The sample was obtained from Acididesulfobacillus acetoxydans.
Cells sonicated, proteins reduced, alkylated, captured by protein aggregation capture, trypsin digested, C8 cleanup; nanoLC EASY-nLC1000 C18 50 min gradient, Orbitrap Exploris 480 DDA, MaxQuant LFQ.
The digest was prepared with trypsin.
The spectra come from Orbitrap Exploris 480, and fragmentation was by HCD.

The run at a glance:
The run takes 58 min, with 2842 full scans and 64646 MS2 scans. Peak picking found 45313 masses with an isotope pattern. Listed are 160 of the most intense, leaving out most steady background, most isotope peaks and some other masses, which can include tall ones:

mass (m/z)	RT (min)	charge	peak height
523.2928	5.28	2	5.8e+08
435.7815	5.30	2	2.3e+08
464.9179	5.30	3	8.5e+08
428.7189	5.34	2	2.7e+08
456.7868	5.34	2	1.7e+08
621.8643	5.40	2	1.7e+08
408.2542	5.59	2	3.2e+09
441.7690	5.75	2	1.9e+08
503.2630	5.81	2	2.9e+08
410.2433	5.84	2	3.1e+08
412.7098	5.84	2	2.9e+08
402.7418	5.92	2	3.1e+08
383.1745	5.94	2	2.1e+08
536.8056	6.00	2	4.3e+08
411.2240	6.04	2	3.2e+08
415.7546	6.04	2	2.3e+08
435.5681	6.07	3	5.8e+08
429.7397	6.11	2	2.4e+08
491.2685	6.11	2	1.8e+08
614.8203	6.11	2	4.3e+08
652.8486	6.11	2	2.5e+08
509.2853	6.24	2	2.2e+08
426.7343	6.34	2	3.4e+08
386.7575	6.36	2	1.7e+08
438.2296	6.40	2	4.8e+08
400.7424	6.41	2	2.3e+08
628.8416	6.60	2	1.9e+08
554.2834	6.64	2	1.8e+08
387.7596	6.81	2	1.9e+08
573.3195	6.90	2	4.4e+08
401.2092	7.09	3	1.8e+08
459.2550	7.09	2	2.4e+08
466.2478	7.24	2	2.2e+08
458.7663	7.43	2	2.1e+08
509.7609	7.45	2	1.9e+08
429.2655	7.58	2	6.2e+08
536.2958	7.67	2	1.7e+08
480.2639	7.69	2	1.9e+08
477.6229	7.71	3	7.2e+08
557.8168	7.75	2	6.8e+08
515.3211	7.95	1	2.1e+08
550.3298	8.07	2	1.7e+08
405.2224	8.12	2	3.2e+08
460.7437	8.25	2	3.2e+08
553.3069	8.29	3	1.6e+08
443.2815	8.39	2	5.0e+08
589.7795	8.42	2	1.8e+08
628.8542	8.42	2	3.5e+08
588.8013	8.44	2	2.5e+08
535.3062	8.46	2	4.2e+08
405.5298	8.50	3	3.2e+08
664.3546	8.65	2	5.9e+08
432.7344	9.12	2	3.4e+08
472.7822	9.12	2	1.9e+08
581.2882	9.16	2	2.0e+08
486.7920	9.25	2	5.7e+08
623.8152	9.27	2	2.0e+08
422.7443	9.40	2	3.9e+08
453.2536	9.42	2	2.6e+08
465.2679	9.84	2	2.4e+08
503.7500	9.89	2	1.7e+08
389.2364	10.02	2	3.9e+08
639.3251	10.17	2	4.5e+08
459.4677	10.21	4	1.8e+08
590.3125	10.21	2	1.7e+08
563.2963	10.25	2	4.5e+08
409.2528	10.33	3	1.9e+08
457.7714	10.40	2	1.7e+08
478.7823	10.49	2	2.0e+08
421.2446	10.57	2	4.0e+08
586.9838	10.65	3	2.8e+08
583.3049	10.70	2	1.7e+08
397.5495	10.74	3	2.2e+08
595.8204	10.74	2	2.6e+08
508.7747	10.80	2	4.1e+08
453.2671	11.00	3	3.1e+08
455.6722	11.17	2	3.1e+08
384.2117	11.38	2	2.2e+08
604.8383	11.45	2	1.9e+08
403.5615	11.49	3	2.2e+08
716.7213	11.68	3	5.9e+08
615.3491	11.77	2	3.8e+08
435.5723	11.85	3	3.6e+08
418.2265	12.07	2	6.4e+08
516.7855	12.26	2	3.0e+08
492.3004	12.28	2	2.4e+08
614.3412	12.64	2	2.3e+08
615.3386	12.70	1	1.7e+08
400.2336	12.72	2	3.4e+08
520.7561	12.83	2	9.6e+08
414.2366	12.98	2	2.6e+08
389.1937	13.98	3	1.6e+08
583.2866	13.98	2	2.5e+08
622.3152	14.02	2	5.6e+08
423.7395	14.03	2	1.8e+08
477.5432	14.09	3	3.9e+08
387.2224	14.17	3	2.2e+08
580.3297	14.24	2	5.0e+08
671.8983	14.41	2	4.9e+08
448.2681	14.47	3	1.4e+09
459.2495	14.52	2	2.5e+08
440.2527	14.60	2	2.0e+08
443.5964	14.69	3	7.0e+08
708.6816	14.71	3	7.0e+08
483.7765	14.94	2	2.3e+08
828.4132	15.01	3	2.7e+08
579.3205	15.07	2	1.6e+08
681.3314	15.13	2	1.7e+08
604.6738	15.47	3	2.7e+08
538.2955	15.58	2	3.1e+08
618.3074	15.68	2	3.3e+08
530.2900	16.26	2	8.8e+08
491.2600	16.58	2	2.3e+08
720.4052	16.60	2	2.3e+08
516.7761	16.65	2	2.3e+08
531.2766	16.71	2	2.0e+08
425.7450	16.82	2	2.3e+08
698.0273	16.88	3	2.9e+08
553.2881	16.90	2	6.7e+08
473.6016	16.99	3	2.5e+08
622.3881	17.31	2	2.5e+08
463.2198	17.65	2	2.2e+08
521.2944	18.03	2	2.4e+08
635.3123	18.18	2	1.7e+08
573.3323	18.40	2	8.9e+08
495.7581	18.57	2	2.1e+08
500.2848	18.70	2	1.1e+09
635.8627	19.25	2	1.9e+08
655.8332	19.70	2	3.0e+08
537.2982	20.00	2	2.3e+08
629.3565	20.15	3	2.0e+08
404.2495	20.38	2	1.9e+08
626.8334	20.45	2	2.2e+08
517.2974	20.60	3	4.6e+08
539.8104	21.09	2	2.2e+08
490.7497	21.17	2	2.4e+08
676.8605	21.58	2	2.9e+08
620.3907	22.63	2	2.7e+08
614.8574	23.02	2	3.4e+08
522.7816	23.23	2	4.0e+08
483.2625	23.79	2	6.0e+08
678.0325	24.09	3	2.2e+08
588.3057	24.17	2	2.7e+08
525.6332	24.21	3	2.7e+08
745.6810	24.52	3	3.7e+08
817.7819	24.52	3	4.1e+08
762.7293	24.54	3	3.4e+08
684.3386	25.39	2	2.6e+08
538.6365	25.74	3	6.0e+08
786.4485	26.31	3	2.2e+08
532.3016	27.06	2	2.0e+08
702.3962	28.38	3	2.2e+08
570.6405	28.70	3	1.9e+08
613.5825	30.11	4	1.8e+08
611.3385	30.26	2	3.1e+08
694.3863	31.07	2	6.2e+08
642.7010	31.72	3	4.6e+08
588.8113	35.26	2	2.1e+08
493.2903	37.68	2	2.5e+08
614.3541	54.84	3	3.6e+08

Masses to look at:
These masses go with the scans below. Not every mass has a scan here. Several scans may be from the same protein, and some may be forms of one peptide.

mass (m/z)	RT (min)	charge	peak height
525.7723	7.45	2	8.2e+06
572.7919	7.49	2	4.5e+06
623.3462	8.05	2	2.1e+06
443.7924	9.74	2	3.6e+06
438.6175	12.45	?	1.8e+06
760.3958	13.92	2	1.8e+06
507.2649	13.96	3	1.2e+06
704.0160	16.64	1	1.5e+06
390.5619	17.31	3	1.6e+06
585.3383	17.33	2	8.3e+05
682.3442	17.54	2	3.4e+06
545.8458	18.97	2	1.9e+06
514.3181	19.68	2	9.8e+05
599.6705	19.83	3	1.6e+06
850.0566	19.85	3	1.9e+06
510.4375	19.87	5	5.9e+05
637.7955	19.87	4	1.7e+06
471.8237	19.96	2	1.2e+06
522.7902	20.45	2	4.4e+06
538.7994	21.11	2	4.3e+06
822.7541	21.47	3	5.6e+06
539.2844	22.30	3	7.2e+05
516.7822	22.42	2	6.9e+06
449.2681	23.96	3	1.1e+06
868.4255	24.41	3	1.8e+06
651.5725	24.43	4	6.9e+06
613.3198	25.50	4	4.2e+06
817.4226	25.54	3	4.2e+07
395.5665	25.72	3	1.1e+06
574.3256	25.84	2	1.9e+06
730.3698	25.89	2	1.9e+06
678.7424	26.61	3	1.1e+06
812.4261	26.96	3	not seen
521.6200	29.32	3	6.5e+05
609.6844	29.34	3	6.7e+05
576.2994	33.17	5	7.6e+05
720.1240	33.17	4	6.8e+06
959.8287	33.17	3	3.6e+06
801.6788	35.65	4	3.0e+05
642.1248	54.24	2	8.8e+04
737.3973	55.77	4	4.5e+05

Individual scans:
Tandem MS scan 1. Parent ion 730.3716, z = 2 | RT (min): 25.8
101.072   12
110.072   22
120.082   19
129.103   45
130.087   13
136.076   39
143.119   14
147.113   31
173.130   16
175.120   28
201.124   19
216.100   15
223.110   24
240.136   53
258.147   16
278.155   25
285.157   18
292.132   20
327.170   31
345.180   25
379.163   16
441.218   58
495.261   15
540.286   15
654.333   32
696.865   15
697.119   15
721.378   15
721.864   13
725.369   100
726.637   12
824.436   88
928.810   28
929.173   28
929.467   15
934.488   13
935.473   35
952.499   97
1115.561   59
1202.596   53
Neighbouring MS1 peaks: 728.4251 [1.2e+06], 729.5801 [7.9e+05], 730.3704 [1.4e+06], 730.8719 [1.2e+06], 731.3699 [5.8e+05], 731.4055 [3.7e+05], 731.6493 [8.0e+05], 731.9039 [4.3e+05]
Marked peaks:
Imm-Q 101.072
y1-H2O 129.103
y1-NH3 130.087
Imm-Y 136.076
y1 147.113
int SL-CO 173.130
int SL 201.124
b3-H2O 240.136
b3 258.147
y2 278.155
int VAN 285.157
int YQ 292.132
b4-H2O 327.170
b4 345.180
int SYQ 379.163
y3 441.218
y4 540.286
y5 654.333
prec-NH3++ 721.864
y6 725.369
y7 824.436
y8-NH3 935.473
y8 952.499
y9 1115.561
y10 1202.596
Call: GSLSYQVANVYMK, 0.99

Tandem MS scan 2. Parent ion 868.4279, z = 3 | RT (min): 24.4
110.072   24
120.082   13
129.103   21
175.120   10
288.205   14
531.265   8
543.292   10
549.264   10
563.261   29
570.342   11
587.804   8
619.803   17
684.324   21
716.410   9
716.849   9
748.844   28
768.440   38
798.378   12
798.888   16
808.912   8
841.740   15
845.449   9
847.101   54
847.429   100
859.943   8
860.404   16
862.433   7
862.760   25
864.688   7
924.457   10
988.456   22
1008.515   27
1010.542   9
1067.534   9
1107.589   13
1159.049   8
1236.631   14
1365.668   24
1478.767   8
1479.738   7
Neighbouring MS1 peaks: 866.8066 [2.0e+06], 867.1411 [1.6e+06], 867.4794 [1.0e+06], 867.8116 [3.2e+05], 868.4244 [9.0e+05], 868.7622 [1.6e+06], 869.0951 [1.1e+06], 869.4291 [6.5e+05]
Marked peaks:
Imm-H 110.072
y1 175.120
y2 288.205
b10++ 563.261
b11++ 619.803
b12++ 684.324
y6 716.410
b13++ 748.844
b14++ 798.378
y7 845.449
b8 860.404
prec-H2O+++ 862.433
prec-NH3+++ 862.760
b9-CH4SO 924.457
b9 988.456
y8 1008.515
y9 1107.589
y10 1236.631
y11 1365.668
y12 1478.767
Call: RAGEM[+15.9949]EAVQHLEEVYENKGEIR, 0.99

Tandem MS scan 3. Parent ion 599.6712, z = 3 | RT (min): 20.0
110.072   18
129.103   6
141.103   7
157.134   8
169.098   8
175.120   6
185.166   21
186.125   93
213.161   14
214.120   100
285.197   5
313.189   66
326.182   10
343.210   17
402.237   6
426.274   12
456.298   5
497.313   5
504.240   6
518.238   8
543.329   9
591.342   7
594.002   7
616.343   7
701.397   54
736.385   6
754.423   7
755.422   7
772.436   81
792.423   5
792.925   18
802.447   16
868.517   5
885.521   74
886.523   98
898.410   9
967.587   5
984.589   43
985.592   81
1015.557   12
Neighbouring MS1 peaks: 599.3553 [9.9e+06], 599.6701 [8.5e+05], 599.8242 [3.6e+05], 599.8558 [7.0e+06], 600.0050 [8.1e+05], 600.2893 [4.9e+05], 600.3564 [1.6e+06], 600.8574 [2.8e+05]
Marked peaks:
y1 175.120
a2 185.166
b2 213.161
prec-NH3+++ 594.002
y14++ 792.925
y8 1015.557
Call: LVVAAAEQGGWRERVR, 0.60
Likely interfering peptide: NVVLATGSLPAR, charge 2, m/z 599.36; its peaks: b2 214.120, b3 313.189, y3 343.210, b4 426.274, y5 543.329, y7 701.397, y8 772.436, y9 885.521, y10 984.589

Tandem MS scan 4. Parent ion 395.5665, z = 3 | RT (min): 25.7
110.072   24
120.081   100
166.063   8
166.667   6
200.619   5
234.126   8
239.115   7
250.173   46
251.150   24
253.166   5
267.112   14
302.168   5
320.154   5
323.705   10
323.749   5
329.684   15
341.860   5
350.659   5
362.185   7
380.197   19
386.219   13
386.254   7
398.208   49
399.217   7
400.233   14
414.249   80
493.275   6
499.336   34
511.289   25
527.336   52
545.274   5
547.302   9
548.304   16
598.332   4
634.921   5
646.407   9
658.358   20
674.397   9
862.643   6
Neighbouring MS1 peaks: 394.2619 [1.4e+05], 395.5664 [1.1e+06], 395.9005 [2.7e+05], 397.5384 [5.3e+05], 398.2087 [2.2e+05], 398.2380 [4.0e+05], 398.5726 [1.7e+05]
Marked peaks:
Imm-H 110.072
Imm-F 120.081
int HE-CO 239.115
int IH 251.150
b2-NH3 253.166
int HE 267.112
y5++ 329.684
y3-H2O 380.197
y6++ 386.219
a4 386.254
y3 398.208
b4 414.249
y4-H2O 493.275
a5 499.336
y4 511.289
b5 527.336
a6 646.407
y5 658.358
b6 674.397
Call: LRSGLFIHEI, 0.90

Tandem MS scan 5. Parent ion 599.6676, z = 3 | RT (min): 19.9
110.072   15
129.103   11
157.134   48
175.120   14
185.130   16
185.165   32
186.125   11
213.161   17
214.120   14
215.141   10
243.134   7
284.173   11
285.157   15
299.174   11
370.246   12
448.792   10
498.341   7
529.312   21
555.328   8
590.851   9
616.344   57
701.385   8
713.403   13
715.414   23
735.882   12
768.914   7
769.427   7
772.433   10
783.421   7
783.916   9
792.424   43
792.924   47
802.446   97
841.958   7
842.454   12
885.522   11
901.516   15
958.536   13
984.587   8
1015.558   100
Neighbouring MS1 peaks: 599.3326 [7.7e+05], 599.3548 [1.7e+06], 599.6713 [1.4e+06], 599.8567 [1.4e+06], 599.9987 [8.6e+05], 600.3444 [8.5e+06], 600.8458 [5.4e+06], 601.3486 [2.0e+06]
Marked peaks:
y1 175.120
a2 185.165
b2 213.161
int AAA 214.120
y14-H2O++ 783.916
y14++ 792.924
y15++ 842.454
y6 901.516
y7 958.536
y8 1015.558
Call: LVVAAAEQGGWRERVR, 0.90
Likely interfering peptide: AIGGVSVSGPSIR, charge 2, m/z 600.34; its peaks: b2 185.130, b4 299.174, y5 529.312, y6 616.344, y7 715.414, y8 802.446

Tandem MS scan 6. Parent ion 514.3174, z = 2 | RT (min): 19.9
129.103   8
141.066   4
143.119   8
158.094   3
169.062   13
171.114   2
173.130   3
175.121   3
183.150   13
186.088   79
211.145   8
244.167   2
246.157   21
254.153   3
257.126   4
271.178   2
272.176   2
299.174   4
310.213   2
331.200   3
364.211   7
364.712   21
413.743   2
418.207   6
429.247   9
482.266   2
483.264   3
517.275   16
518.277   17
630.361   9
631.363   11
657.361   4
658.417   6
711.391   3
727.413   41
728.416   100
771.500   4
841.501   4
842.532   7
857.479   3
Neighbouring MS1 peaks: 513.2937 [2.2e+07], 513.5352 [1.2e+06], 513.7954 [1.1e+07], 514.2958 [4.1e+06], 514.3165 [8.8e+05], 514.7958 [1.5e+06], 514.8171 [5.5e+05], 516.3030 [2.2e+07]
Marked peaks:
y1-H2O 129.103
a2 158.094
b2-NH3 169.062
b2 186.088
y2 244.167
b3 257.126
y3 331.200
y6 658.417
y7 771.500
y8 842.532
Call: GQAITLISPK, 0.99
Likely interfering peptide: ANIPIVGDAR, charge 2, m/z 513.29; its peaks: y1 175.121, y2 246.157, b3 299.174, y4 418.207, y5 517.275, y6 630.361, y7 727.413

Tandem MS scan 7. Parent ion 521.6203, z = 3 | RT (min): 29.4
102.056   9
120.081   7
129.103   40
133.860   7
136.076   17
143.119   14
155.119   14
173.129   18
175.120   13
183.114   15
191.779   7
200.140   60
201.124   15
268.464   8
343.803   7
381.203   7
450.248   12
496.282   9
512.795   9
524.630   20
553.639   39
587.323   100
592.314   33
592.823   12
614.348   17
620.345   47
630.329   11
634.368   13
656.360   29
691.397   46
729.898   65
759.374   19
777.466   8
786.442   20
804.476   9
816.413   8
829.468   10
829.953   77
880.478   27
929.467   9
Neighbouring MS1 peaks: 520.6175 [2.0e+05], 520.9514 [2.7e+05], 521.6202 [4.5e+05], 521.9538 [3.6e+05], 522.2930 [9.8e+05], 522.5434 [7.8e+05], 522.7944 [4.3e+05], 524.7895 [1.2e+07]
Marked peaks:
Imm-E 102.056
Imm-F 120.081
y1 175.120
y3 450.248
b6 630.329
y5 634.368
y6 691.397
b7 759.374
y7 804.476
Call: LKDMAAELGIAQFR, 0.90

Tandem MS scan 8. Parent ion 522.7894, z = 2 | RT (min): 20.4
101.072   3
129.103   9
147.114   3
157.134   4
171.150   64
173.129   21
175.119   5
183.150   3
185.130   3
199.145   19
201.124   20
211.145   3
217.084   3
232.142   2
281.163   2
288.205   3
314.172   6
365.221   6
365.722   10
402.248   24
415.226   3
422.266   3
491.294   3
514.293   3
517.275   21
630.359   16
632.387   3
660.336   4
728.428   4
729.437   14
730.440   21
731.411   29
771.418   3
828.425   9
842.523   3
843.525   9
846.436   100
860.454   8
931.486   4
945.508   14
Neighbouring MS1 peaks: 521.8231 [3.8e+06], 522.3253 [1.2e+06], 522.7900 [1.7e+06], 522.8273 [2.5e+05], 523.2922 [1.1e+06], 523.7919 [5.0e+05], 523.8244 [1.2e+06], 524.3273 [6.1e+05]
Marked peaks:
a2 171.150
y1 175.119
b2 199.145
int DT 217.084
y2 232.142
b3 314.172
y4 402.248
b4 415.226
y5 517.275
y6 630.359
y7 731.411
y8-H2O 828.425
y8 846.436
y9 945.508
Call: VVDTLDGLGR, 0.99

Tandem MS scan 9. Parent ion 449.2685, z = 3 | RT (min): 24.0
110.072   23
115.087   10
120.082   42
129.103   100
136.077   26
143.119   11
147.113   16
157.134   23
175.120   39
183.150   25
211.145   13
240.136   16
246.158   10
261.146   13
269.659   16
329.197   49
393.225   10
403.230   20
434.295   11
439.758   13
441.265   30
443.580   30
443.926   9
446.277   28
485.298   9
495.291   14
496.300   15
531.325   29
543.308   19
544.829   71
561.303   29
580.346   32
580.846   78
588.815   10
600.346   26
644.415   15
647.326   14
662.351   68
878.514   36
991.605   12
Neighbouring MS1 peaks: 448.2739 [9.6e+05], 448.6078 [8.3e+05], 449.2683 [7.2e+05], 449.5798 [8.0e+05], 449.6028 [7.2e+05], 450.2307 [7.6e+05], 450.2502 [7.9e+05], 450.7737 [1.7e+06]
Marked peaks:
Imm-F 120.082
y1 175.120
b2-H2O 240.136
y3 403.230
y7++ 439.758
y8++ 496.300
y4 531.325
y9++ 544.829
y10-H2O++ 600.346
y5 644.415
y7 878.514
y8 991.605
Call: KEPLSFLKIDR, 0.99

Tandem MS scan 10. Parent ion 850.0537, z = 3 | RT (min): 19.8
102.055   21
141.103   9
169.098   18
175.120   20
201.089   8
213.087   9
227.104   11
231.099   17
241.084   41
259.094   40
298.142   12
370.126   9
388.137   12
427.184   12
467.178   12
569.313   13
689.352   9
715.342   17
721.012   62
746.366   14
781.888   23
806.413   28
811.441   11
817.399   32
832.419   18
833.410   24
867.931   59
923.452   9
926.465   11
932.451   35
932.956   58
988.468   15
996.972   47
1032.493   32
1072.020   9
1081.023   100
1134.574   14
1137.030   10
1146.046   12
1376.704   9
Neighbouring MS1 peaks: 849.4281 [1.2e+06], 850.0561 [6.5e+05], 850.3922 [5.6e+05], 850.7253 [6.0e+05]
Marked peaks:
a1 102.055
int PA-CO 141.103
int PA 169.098
y1 175.120
int AE 201.089
int EP 227.104
a2 231.099
b2-H2O 241.084
b2 259.094
int EPA 298.142
b3-H2O 370.126
b3 388.137
int EEPA 427.184
b4-H2O 467.178
y4 569.313
y19+++ 721.012
y12++ 746.366
y13++ 781.888
y6 811.441
y14++ 817.399
y15++ 867.931
y16-H2O++ 923.452
y7 926.465
y16++ 932.451
y16++ isotope 932.956
y17-NH3++ 988.468
y17++ 996.972
y18++ 1032.493
y19-H2O++ 1072.020
y19++ 1081.023
y9 1134.574
y20-NH3++ 1137.030
y11 1376.704
Call: EEEPAEETAADLEHADLEHKER, 0.99

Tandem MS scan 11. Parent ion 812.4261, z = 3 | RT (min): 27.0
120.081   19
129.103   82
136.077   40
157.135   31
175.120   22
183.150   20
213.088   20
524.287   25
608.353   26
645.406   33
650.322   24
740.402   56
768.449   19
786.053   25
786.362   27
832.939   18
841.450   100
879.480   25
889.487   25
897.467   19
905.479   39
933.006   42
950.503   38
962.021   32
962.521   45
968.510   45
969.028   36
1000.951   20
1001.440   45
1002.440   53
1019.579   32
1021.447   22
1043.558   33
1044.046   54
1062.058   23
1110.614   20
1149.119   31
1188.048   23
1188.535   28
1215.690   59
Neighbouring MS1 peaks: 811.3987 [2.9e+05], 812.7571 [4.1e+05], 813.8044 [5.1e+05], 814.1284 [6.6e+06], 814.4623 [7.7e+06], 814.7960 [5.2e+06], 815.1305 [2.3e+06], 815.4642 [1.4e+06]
Marked peaks:
Imm-Y 136.077
y1 175.120
y12++ 608.353
y6 645.406
y17++ 889.487
y18++ 933.006
y19++ 968.510
y10 1019.579
y12 1215.690
Call: ESPWASAAEKYPVGSMVSGKVVR, 0.90

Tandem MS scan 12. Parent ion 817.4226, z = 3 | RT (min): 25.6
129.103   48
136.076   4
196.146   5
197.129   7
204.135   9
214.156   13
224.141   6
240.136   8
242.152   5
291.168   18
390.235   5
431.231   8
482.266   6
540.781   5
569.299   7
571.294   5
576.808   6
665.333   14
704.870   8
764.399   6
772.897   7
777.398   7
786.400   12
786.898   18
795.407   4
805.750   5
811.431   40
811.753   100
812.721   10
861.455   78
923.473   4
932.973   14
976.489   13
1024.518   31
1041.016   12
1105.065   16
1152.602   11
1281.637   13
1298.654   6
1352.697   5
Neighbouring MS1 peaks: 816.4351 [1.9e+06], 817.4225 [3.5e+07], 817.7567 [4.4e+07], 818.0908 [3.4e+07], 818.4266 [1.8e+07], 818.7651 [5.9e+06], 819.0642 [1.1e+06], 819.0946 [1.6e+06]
Marked peaks:
y1-H2O 129.103
Imm-Y 136.076
int PV 197.129
y2 204.135
a2 214.156
b2-H2O 224.141
b2 242.152
y3 291.168
y4 390.235
y9++ 431.231
b4-NH3 482.266
b10-H2O++ 540.781
b5-NH3 569.299
int PVGSMV 571.294
y11++ 576.808
y7 665.333
b13-H2O++ 704.870
y8 764.399
b14-H2O++ 786.400
b14-NH3++ 786.898
b14++ 795.407
prec-NH3+++ 811.753
y9 861.455
b8-NH3 923.473
y18++ 932.973
y19++ 976.489
y10 1024.518
y20++ 1041.016
y21++ 1105.065
b12 1298.654
y13 1352.697
Call: QLKESPWASAAEKYPVGSMVSGK, 0.99

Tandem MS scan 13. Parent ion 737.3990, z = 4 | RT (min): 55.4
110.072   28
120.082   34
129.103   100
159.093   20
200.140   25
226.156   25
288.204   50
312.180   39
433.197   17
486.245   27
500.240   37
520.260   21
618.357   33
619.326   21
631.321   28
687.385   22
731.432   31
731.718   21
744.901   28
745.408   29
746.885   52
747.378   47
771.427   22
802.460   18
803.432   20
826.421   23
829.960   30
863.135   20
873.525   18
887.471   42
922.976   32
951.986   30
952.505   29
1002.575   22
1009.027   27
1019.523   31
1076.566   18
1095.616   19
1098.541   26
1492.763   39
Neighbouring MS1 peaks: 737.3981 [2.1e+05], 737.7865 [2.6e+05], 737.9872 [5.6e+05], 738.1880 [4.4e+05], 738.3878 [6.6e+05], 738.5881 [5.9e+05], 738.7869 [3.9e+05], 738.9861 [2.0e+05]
Marked peaks:
Imm-H 110.072
Imm-F 120.082
y2 312.180
int PFGAF 520.260
int PFGAFV 619.326
y12++ 687.385
y13++ 744.901
y13++ isotope 745.408
y7 826.421
y15++ 829.960
y16++ 887.471
y17++ 951.986
y9 1076.566
Call: LAPFGAFVQLEDGIDALIHISQLADHR, 0.90
Likely interfering peptide: AKFEEAWHVPLNPKPGFMIPDMFEAAISKDLR, charge 5, m/z 737.79; its peaks: b2 200.140, y2 288.204, y5 618.357, y8 873.525, b9 1098.541, y13 1492.763

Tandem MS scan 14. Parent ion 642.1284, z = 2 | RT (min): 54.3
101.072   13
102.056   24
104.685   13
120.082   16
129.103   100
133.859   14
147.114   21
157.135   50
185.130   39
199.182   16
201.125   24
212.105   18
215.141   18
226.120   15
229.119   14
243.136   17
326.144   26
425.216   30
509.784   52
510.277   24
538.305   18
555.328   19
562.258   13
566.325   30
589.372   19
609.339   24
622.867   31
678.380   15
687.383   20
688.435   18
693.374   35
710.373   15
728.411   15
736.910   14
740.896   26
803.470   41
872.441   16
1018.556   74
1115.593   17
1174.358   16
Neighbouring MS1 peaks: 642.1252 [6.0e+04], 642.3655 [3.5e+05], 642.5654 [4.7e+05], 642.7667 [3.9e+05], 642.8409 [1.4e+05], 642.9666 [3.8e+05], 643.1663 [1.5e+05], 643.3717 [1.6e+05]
Marked peaks: no assignments
Call: not identified

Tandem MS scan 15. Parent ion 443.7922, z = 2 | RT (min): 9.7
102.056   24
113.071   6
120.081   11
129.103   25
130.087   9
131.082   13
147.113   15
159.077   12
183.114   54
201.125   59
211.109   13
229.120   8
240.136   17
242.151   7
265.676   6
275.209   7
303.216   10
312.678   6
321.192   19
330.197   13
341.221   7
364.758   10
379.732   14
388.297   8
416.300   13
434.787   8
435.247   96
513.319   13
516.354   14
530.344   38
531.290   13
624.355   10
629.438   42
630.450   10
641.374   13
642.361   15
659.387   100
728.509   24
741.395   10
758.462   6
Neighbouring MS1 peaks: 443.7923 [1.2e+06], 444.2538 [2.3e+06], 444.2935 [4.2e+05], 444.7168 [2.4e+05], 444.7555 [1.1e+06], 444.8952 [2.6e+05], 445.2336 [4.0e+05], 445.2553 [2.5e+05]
Marked peaks:
y1-H2O 129.103
y1-NH3 130.087
y1 147.113
b2-H2O 183.114
b2 201.125
b3-H2O 240.136
prec-H2O++ 434.787
y4 516.354
y5 629.438
Call: SLGLKQLK, 0.95

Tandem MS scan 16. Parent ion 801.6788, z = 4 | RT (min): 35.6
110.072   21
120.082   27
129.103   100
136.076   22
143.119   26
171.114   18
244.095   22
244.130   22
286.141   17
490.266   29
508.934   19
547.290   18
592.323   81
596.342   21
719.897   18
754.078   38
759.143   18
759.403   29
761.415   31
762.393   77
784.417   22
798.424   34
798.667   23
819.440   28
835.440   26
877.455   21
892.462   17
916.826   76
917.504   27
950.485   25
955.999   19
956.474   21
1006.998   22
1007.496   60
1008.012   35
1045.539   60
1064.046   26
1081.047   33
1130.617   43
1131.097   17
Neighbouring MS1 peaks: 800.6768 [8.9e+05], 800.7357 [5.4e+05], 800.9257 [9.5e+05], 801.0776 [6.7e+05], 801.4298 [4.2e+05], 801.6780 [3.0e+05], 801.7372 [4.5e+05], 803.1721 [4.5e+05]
Marked peaks:
Imm-H 110.072
Imm-F 120.082
Imm-Y 136.076
a2 143.119
b2 171.114
b3 286.141
b9++ 490.266
y10++ 592.323
b11++ 596.342
y26++++ 759.143
y13++ 762.393
b14++ 784.417
y17++ 1006.998
Call: GLDIDKVTHVINFDIPQDPEGYVHRIGR, 0.90

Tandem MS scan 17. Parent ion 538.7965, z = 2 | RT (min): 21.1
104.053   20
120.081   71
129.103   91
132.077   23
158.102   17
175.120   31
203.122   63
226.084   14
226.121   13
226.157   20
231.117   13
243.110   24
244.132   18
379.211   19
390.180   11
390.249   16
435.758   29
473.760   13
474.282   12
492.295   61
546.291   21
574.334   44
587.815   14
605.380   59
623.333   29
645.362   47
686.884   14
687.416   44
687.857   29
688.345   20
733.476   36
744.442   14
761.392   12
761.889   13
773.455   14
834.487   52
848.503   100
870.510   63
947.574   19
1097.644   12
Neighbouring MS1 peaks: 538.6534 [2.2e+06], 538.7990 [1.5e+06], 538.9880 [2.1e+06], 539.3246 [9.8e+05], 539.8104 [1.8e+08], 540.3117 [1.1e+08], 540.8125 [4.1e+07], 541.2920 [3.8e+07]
Marked peaks:
Imm-F 120.081
y1 175.120
b2-NH3 226.084
b2 243.110
b3 390.180
y5 574.334
y6 687.416
b6 688.345
y7 834.487
Call: NQFLGQTLR, 0.99

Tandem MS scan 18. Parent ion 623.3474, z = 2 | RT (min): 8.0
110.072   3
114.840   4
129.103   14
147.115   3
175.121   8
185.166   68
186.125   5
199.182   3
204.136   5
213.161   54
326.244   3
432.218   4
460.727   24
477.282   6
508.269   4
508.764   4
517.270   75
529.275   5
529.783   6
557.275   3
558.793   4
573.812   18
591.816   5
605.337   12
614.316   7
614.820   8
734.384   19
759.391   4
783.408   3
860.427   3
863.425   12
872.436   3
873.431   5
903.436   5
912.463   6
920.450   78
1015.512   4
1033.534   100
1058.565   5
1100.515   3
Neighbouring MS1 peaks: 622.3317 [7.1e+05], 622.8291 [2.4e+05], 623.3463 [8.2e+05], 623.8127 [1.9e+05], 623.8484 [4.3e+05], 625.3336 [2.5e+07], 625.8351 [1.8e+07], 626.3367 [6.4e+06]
Marked peaks:
y1 175.121
a2 185.166
b2 213.161
b3 326.244
y7++ 432.218
y8++ 460.727
y4 477.282
y9-H2O++ 508.269
y9++ 517.270
y10++ 573.812
y5 605.337
y6 734.384
y7 863.425
y8 920.450
y9 1033.534
Call: VILGEEQSSKR, 0.99

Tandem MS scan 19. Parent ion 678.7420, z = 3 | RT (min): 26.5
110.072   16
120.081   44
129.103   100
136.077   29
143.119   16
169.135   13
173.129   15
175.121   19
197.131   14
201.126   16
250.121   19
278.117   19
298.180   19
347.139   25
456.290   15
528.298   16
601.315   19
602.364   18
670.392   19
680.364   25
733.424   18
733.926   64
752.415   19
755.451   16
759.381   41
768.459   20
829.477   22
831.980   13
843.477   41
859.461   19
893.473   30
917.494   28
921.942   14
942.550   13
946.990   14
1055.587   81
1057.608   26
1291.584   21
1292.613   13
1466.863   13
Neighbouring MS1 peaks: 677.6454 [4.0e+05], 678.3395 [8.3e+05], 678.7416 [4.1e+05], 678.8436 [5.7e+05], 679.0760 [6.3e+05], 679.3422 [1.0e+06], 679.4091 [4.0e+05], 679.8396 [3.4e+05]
Marked peaks:
y1 175.121
y9++ 528.298
y13++ 733.424
y7 859.461
y9 1055.587
Call: IKDIVPTVLPVVEAQEKR, 0.60

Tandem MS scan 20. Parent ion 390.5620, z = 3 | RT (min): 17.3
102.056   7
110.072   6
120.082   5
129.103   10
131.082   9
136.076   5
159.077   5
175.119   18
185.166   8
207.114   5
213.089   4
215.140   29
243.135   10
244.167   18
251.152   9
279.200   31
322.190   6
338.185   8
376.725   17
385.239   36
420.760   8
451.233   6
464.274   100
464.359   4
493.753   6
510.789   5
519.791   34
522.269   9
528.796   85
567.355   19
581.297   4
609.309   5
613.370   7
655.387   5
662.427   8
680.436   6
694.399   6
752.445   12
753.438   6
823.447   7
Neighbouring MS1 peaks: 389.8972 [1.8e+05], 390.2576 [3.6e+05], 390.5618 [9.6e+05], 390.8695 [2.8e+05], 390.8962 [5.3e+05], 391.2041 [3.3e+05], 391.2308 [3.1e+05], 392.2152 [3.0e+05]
Marked peaks:
Imm-E 102.056
int SA-CO 131.082
int SA 159.077
y1 175.119
int PD 213.089
a2 215.140
b2 243.135
y4++ 279.200
y6-NH3++ 376.725
y6++ 385.239
y7++ 420.760
y8++ 464.274
y9-H2O++ 519.791
y9++ 528.796
y5-NH3 655.387
y6-NH3 752.445
Call: IESAPDLLRR, 0.99

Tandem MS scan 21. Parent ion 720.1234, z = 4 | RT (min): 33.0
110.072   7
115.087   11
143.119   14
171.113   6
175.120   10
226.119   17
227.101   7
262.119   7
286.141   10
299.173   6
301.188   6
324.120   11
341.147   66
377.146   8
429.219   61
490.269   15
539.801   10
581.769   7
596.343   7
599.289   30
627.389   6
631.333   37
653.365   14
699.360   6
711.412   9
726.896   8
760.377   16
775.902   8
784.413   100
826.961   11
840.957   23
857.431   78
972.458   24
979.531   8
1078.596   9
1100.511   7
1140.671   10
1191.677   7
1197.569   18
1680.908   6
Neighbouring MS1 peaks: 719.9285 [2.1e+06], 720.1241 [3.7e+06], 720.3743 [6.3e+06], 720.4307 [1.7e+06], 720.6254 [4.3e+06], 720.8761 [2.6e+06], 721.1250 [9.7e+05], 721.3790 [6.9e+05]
Relative to scan 16, the neutral mass is about 326.22 Da lighter. Recurring here: that scan's b2, b3, b9++, b11++ and b14++. Shifted by that mass, divided by the ion's charge: that scan's y10++ to 429.219 (y7++ here), y13++ to 599.289 (y10++ here).
Marked peaks:
Imm-H 110.072
a2 143.119
b2 171.113
y1 175.120
int PQ 226.119
int PE 227.101
int NF 262.119
b3 286.141
int PQD 341.147
int NFD 377.146
y7++ 429.219
b9++ 490.269
b10++ 539.801
b11++ 596.343
y10++ 599.289
y5 631.333
b12++ 653.365
b13++ 726.896
y6 760.377
b14-NH3++ 775.902
b14++ 784.413
b15++ 840.957
y7 857.431
y8 972.458
b9 979.531
b10 1078.596
y9 1100.511
b11 1191.677
y10 1197.569
b15 1680.908
Call: GLDIDKVTHVINFDIPQDPEGYVHR, 0.99

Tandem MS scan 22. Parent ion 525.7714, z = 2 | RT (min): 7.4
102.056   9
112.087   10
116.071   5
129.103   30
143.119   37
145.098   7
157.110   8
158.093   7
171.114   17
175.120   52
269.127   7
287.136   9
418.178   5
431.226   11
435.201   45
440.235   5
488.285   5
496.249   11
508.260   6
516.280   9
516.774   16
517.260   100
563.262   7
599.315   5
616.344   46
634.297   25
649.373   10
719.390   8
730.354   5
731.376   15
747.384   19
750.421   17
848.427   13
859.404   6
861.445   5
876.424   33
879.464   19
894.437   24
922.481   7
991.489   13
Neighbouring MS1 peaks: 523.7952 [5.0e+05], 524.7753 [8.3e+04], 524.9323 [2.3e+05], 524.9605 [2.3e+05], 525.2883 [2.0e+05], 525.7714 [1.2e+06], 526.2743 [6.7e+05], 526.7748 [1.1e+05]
Marked peaks:
Imm-E 102.056
Imm-R-NH3 112.087
y1-H2O 157.110
y1-NH3 158.093
y1 175.120
y2-NH3 287.136
b3-NH3 418.178
b3 435.201
y4 488.285
prec-NH3++ 517.260
b4 563.262
y5-NH3 599.315
y5 616.344
b5 634.297
a6 719.390
b6-NH3 730.354
y6 731.376
b6 747.384
a7 848.427
b7-NH3 859.404
b7 876.424
y7 894.437
Call: RYDQAIER, 0.99

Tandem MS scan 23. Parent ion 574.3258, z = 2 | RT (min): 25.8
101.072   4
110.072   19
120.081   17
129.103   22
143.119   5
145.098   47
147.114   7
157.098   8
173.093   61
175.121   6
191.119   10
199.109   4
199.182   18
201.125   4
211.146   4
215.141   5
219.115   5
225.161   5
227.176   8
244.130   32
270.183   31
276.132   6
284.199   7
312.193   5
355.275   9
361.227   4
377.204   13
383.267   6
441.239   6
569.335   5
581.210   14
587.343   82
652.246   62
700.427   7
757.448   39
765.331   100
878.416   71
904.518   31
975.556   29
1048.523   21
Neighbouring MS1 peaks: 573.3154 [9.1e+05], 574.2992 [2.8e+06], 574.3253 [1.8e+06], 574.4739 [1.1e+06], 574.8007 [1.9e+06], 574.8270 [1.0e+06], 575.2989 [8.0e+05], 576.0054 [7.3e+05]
Marked peaks:
Imm-F 120.081
y1-H2O 129.103
a2 145.098
y1 147.114
b2 173.093
int AF-CO 191.119
int IP 211.146
int IT 215.141
int AF 219.115
b3 244.130
int PIT 312.193
y3 377.204
int PITE 441.239
y5-H2O 569.335
y5 587.343
y6 700.427
y7 757.448
y8 904.518
y9 975.556
Call: TAAFGIPITEK, 0.99

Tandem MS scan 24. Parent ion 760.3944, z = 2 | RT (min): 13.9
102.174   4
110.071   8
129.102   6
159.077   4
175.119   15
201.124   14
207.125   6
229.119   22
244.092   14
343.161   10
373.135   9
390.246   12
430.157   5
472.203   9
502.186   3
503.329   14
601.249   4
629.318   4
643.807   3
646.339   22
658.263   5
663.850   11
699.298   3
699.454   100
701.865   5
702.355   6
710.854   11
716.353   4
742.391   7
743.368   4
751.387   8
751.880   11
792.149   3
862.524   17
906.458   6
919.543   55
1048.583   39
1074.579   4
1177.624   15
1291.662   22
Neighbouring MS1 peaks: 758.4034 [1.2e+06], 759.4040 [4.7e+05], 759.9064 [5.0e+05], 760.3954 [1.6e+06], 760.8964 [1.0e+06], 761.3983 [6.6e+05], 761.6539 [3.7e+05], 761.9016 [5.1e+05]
Marked peaks:
y1 175.119
a2 201.124
b2 229.119
int EN 244.092
b3 343.161
int ENE 373.135
y3 390.246
int NEEG 430.157
b4 472.203
y4 503.329
b5 601.249
y11++ 646.339
b6 658.263
y6 699.454
y12-H2O++ 701.865
y12-NH3++ 702.355
y12++ 710.854
prec-H2O++ 751.387
prec-NH3++ 751.880
y7 862.524
y8 919.543
y9 1048.583
y10 1177.624
y11 1291.662
Call: VENEEGYPVLSKR, 0.99

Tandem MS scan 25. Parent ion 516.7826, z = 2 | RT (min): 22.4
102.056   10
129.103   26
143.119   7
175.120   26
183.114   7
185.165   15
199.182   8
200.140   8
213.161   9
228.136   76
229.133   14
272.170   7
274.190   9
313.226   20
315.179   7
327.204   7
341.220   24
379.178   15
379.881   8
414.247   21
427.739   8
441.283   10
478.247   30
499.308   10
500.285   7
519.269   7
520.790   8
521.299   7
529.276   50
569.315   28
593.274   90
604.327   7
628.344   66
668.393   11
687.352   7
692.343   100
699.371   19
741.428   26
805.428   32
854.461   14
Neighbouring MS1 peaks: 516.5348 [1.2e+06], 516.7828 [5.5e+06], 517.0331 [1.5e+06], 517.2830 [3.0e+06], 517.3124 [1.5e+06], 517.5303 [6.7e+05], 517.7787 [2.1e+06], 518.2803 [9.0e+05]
Marked peaks:
y1 175.120
int LV-CO 185.165
a3 200.140
int LV 213.161
b3 228.136
a4 313.226
y3-CH4SO 315.179
b4 341.220
y3 379.178
y4-CH4SO 414.247
y4 478.247
y5-CH4SO 529.276
y5 593.274
y6-CH4SO 628.344
y6 692.343
y7-CH4SO 741.428
y7 805.428
Call: GGLLVDVGM[+15.9949]R, 0.99

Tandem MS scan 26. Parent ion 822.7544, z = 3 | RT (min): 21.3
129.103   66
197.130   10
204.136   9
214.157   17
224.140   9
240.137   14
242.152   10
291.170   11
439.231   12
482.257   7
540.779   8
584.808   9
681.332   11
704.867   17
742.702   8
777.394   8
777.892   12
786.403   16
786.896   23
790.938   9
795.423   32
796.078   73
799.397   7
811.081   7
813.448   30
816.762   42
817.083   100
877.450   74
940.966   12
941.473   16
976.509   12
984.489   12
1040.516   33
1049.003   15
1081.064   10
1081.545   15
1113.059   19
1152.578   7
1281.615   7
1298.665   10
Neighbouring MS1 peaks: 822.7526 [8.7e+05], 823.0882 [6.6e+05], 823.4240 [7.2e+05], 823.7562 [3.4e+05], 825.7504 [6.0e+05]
Relative to scan 12, the neutral mass is about 16.00 Da heavier. Shared peaks include that scan's b2, b12, b14++, y2 and y3. Moved by the same mass, divided by the ion's charge: that scan's y7 to 681.332, y9 to 877.450, y9++ to 439.231, y10 to 1040.516, y11++ to 584.808.
Marked peaks:
y1-H2O 129.103
int PV 197.130
y2 204.136
a2 214.157
b2-H2O 224.140
b2 242.152
y3 291.170
y9++ 439.231
b4-NH3 482.257
b10-H2O++ 540.779
y11++ 584.808
y7 681.332
b13-H2O++ 704.867
b14-H2O++ 786.403
b14-NH3++ 786.896
b14++ 795.423
y16++ 799.397
y9-CH4SO 813.448
prec-H2O+++ 816.762
prec-NH3+++ 817.083
y9 877.450
y18++ 940.966
y18++ isotope 941.473
y19++ 984.489
y10 1040.516
y20++ 1049.003
y21-CH4SO++ 1081.064
b10-NH3 1081.545
y21++ 1113.059
b11-NH3 1152.578
b12-NH3 1281.615
b12 1298.665
Call: QLKESPWASAAEKYPVGSM[+15.9949]VSGK, 0.99

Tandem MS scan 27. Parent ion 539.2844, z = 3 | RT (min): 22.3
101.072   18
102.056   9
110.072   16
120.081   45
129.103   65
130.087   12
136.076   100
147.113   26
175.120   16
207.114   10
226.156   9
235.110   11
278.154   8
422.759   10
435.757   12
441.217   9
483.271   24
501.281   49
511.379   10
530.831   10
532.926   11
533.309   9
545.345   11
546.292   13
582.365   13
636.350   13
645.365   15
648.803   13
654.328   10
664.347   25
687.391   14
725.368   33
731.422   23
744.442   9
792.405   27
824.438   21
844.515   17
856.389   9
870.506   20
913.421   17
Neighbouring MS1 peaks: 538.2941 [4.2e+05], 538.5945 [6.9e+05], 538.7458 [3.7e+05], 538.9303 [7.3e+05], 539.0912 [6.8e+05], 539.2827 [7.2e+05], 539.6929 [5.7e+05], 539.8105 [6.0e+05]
Against scan 1, the neutral mass is about 156.10 Da heavier. Recurring here: scan 1's y1, y2, y3, y5, y6 and y7. Shifted by that mass: that scan's b4 to 501.281 (b5 here).
Marked peaks:
Imm-Q 101.072
y1-H2O 129.103
y1-NH3 130.087
Imm-Y 136.076
y1 147.113
y2 278.154
y3 441.217
b5-H2O 483.271
b5 501.281
a6 636.350
y5 654.328
b6 664.347
y6 725.368
b7 792.405
y7 824.438
Call: RGSLSYQVANVYMK, 0.99

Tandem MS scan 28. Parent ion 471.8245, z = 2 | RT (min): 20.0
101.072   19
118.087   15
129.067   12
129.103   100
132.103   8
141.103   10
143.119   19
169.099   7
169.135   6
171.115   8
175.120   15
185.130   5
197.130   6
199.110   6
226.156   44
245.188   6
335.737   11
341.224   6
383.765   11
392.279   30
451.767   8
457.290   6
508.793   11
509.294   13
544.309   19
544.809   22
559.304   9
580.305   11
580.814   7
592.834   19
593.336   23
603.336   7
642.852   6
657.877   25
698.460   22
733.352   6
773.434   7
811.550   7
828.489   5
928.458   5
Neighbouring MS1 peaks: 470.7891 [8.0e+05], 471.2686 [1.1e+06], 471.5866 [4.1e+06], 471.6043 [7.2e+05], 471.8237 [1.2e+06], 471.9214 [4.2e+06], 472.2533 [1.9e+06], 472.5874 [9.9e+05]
Marked peaks:
y1 132.103
y2 245.188
b6-NH3++ 341.224
b6 698.460
b7 811.550
Call: KLKTNLLI, 0.85

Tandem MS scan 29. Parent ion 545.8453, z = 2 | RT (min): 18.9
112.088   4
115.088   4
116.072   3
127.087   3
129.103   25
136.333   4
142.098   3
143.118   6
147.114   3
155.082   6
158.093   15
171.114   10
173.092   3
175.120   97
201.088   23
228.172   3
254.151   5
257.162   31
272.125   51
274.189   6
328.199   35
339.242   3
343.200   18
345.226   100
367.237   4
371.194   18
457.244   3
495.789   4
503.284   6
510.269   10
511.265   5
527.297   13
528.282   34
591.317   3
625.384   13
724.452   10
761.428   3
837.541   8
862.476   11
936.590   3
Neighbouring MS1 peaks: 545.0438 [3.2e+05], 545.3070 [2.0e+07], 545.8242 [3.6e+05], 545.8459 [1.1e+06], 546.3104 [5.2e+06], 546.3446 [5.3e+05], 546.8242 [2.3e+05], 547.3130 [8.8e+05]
Marked peaks:
Imm-R-NH3 112.088
a2 127.087
b2 155.082
y1-NH3 158.093
y1 175.120
b3 254.151
a4 339.242
b4 367.237
y5 625.384
y6 724.452
y7 837.541
Call: GPVLVHVLTR, 0.99

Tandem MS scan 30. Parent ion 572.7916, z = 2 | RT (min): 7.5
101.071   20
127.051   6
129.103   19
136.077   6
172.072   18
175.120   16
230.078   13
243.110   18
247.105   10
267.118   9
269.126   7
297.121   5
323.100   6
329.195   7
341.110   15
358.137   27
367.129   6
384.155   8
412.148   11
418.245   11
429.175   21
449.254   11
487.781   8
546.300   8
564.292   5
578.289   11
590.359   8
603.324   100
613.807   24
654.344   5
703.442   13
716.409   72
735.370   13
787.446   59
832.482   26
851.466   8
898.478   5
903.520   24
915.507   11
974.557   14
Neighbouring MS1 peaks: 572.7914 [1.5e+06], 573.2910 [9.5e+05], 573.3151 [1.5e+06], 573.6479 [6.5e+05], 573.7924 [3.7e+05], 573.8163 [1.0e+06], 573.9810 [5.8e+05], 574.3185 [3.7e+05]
Marked peaks:
Imm-Q 101.071
y1 175.120
b2 230.078
int NQ 243.110
b3-NH3 341.110
b3 358.137
b4-NH3 412.148
y4 418.245
b4 429.175
y9-H2O++ 449.254
y5 546.300
y6 603.324
y7 716.409
y8 787.446
y9-NH3 898.478
y9 915.507
Call: DNQALGQTAAR, 0.99

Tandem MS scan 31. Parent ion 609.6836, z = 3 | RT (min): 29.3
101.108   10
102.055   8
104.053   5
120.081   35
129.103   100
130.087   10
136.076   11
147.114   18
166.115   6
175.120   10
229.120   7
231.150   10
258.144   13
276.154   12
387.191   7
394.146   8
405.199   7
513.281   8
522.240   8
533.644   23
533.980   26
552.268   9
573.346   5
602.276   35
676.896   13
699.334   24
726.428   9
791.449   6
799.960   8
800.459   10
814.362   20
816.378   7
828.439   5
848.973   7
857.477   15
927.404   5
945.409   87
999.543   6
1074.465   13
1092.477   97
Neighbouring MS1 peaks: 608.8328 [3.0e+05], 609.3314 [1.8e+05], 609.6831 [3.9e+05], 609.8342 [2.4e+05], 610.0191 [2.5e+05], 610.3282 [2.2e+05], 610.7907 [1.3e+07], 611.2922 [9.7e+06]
Marked peaks:
Imm-E 102.055
Imm-F 120.081
y2++ 166.115
y1 175.120
b2 229.120
y14+++ 533.644
y14+++ isotope 533.980
y4 573.346
y12++ 676.896
y13++ 726.428
y14-NH3++ 791.449
y14++ 799.960
y14++ isotope 800.459
y15++ 857.477
Call: IDFVGGIRGLPELERR, 0.90

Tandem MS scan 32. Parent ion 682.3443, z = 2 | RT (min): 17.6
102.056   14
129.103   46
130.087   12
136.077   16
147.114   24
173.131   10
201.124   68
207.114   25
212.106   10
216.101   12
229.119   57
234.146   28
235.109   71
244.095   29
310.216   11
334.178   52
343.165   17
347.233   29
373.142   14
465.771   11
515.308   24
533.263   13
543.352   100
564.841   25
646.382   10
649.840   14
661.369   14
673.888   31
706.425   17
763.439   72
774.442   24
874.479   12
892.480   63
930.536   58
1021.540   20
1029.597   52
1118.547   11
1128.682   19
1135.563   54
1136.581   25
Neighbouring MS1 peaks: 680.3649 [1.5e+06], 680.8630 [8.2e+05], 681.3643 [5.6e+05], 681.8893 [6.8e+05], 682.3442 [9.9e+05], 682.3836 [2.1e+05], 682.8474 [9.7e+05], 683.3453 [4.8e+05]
Against scan 24, this peptide measures about 156.10 Da lighter. Shared peaks include scan 24's b2 and b3. Shifted by that mass: scan 24's y3 to 234.146 (y2 here), y4 to 347.233 (y3 here), y6 to 543.352 (y5 here), y7 to 706.425 (y6 here), y8 to 763.439 (y7 here).
Marked peaks:
Imm-E 102.056
y1-H2O 129.103
y1-NH3 130.087
Imm-Y 136.077
y1 147.114
a2 201.124
int EN-CO 216.101
b2 229.119
y2 234.146
int EN 244.095
int PVL 310.216
b3 343.165
y3 347.233
y5 543.352
y6 706.425
y7 763.439
y8-H2O 874.479
y8 892.480
y10-NH3 1118.547
y10 1135.563
Call: VENEEGYPVLSK, 0.99
Likely interfering peptide: AYVVGVLKEGAEK, charge 2, m/z 681.89; its peaks: b2 235.109, b3 334.178, y5 533.263, y7 774.442, y9 930.536, y10 1029.597

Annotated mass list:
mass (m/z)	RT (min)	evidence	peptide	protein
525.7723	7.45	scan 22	RYDQAIER	nagB
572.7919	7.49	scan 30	DNQALGQTAAR	nagB
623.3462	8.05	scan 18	VILGEEQSSKR	ispH
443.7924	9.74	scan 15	SLGLKQLK	ispH
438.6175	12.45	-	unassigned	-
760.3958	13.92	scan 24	VENEEGYPVLSKR	ispH
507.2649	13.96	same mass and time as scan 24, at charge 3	VENEEGYPVLSKR	ispH
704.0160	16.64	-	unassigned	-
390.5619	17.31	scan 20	IESAPDLLRR	Lambda repressor-like, DNA-binding domain protein (A0A8S0WYM4)
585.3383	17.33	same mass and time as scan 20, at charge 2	IESAPDLLRR	Lambda repressor-like, DNA-binding domain protein (A0A8S0WYM4)
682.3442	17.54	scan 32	VENEEGYPVLSK	ispH
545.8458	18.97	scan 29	GPVLVHVLTR	dxs
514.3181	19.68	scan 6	GQAITLISPK	ATP-dependent RNA helicase CshA (A0A8S0Y3W4)
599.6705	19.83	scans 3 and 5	LVVAAAEQGGWRERVR	Nicotinate phosphoribosyltransferase/nicotinate-nucleotide diphosphorylase (Carboxylating) (A0A8S0W2R7)
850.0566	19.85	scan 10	EEEPAEETAADLEHADLEHKER	ispH
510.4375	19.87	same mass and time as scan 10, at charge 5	EEEPAEETAADLEHADLEHKER	ispH
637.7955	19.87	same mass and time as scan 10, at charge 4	EEEPAEETAADLEHADLEHKER	ispH
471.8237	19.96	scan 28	KLKTNLLI	Lambda repressor-like, DNA-binding domain protein (A0A8S0WYM4)
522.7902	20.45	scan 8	VVDTLDGLGR	ispH
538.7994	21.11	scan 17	NQFLGQTLR	ispH
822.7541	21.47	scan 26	QLKESPWASAAEKYPVGSM[+15.9949]VSGK	ispH
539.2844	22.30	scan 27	RGSLSYQVANVYMK	Lambda repressor-like, DNA-binding domain protein (A0A8S0WYM4)
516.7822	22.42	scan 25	GGLLVDVGM[+15.9949]R	ispH
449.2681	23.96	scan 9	KEPLSFLKIDR	HTH domain of SpoOJ/ParA/ParB/RepB protein (A0A8S0Y1M2)
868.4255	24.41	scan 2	RAGEM[+15.9949]EAVQHLEEVYENKGEIR	ispH
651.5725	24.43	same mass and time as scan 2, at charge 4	RAGEM[+15.9949]EAVQHLEEVYENKGEIR	ispH
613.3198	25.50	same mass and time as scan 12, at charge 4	QLKESPWASAAEKYPVGSMVSGK	ispH
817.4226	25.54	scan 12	QLKESPWASAAEKYPVGSMVSGK	ispH
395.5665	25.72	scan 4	LRSGLFIHEI	HTH domain of SpoOJ/ParA/ParB/RepB protein (A0A8S0Y1M2)
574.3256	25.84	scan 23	TAAFGIPITEK	ATP-dependent RNA helicase CshA (A0A8S0Y3W4)
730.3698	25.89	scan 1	GSLSYQVANVYMK	Lambda repressor-like, DNA-binding domain protein (A0A8S0WYM4)
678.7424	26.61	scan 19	IKDIVPTVLPVVEAQEKR (uncertain)	Lambda repressor-like, DNA-binding domain protein (A0A8S0WYM4), if the peptide is right
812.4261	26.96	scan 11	ESPWASAAEKYPVGSMVSGKVVR	ispH
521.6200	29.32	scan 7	LKDMAAELGIAQFR	Nicotinate phosphoribosyltransferase/nicotinate-nucleotide diphosphorylase (Carboxylating) (A0A8S0W2R7)
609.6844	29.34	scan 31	IDFVGGIRGLPELERR	HTH domain of SpoOJ/ParA/ParB/RepB protein (A0A8S0Y1M2)
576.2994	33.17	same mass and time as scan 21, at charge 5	GLDIDKVTHVINFDIPQDPEGYVHR	ATP-dependent RNA helicase CshA (A0A8S0Y3W4)
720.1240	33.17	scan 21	GLDIDKVTHVINFDIPQDPEGYVHR	ATP-dependent RNA helicase CshA (A0A8S0Y3W4)
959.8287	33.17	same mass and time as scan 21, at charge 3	GLDIDKVTHVINFDIPQDPEGYVHR	ATP-dependent RNA helicase CshA (A0A8S0Y3W4)
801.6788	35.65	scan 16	GLDIDKVTHVINFDIPQDPEGYVHRIGR	ATP-dependent RNA helicase CshA (A0A8S0Y3W4)
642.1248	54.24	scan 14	unassigned	-
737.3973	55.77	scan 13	LAPFGAFVQLEDGIDALIHISQLADHR	ispH

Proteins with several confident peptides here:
- Scans 1, 20, 27 and 28: 4 peptides of Lambda repressor-like, DNA-binding domain protein (DEACI_1504, A0A8S0WYM4). These scans cover residues 109-131 and 290-297 of its 297 residues. Scan 19 may belong here too.
- Scans 2, 8, 10, 11, 12, 13, 15, 17, 18, 24, 25, 26 and 32: 12 peptides of 4-hydroxy-3-methylbut-2-enyl diphosphate reductase (ispH, A0A8S0WGN4). These scans cover residues 54-63, 289-310, 382-416, 425-434, 451-459, 478-488 and 562-619 of its 692 residues.
- Scans 4, 9 and 31: 3 peptides of HTH domain of SpoOJ/ParA/ParB/RepB protein (DEACI_0271, A0A8S0Y1M2). These scans cover residues 49-59, 357-372 and 412-421 of its 421 residues.
- Scans 5 and 7: 2 peptides of Nicotinate phosphoribosyltransferase/nicotinate-nucleotide diphosphorylase (Carboxylating) (DEACI_1571, A0A8S0W2R7). These scans cover residues 34-47 and 206-221 of its 266 residues. Scan 3 may belong here too.
- Scans 6, 16, 21 and 23: 4 peptides of ATP-dependent RNA helicase CshA (DEACI_0370, A0A8S0Y3W4). These scans cover residues 58-68, 309-336 and 344-353 of its 531 residues.
- Scans 22 and 30: 2 peptides of Glucosamine-6-phosphate deaminase (nagB, A0A8S0W452). These scans cover residues 8-18 and 115-122 of its 237 residues.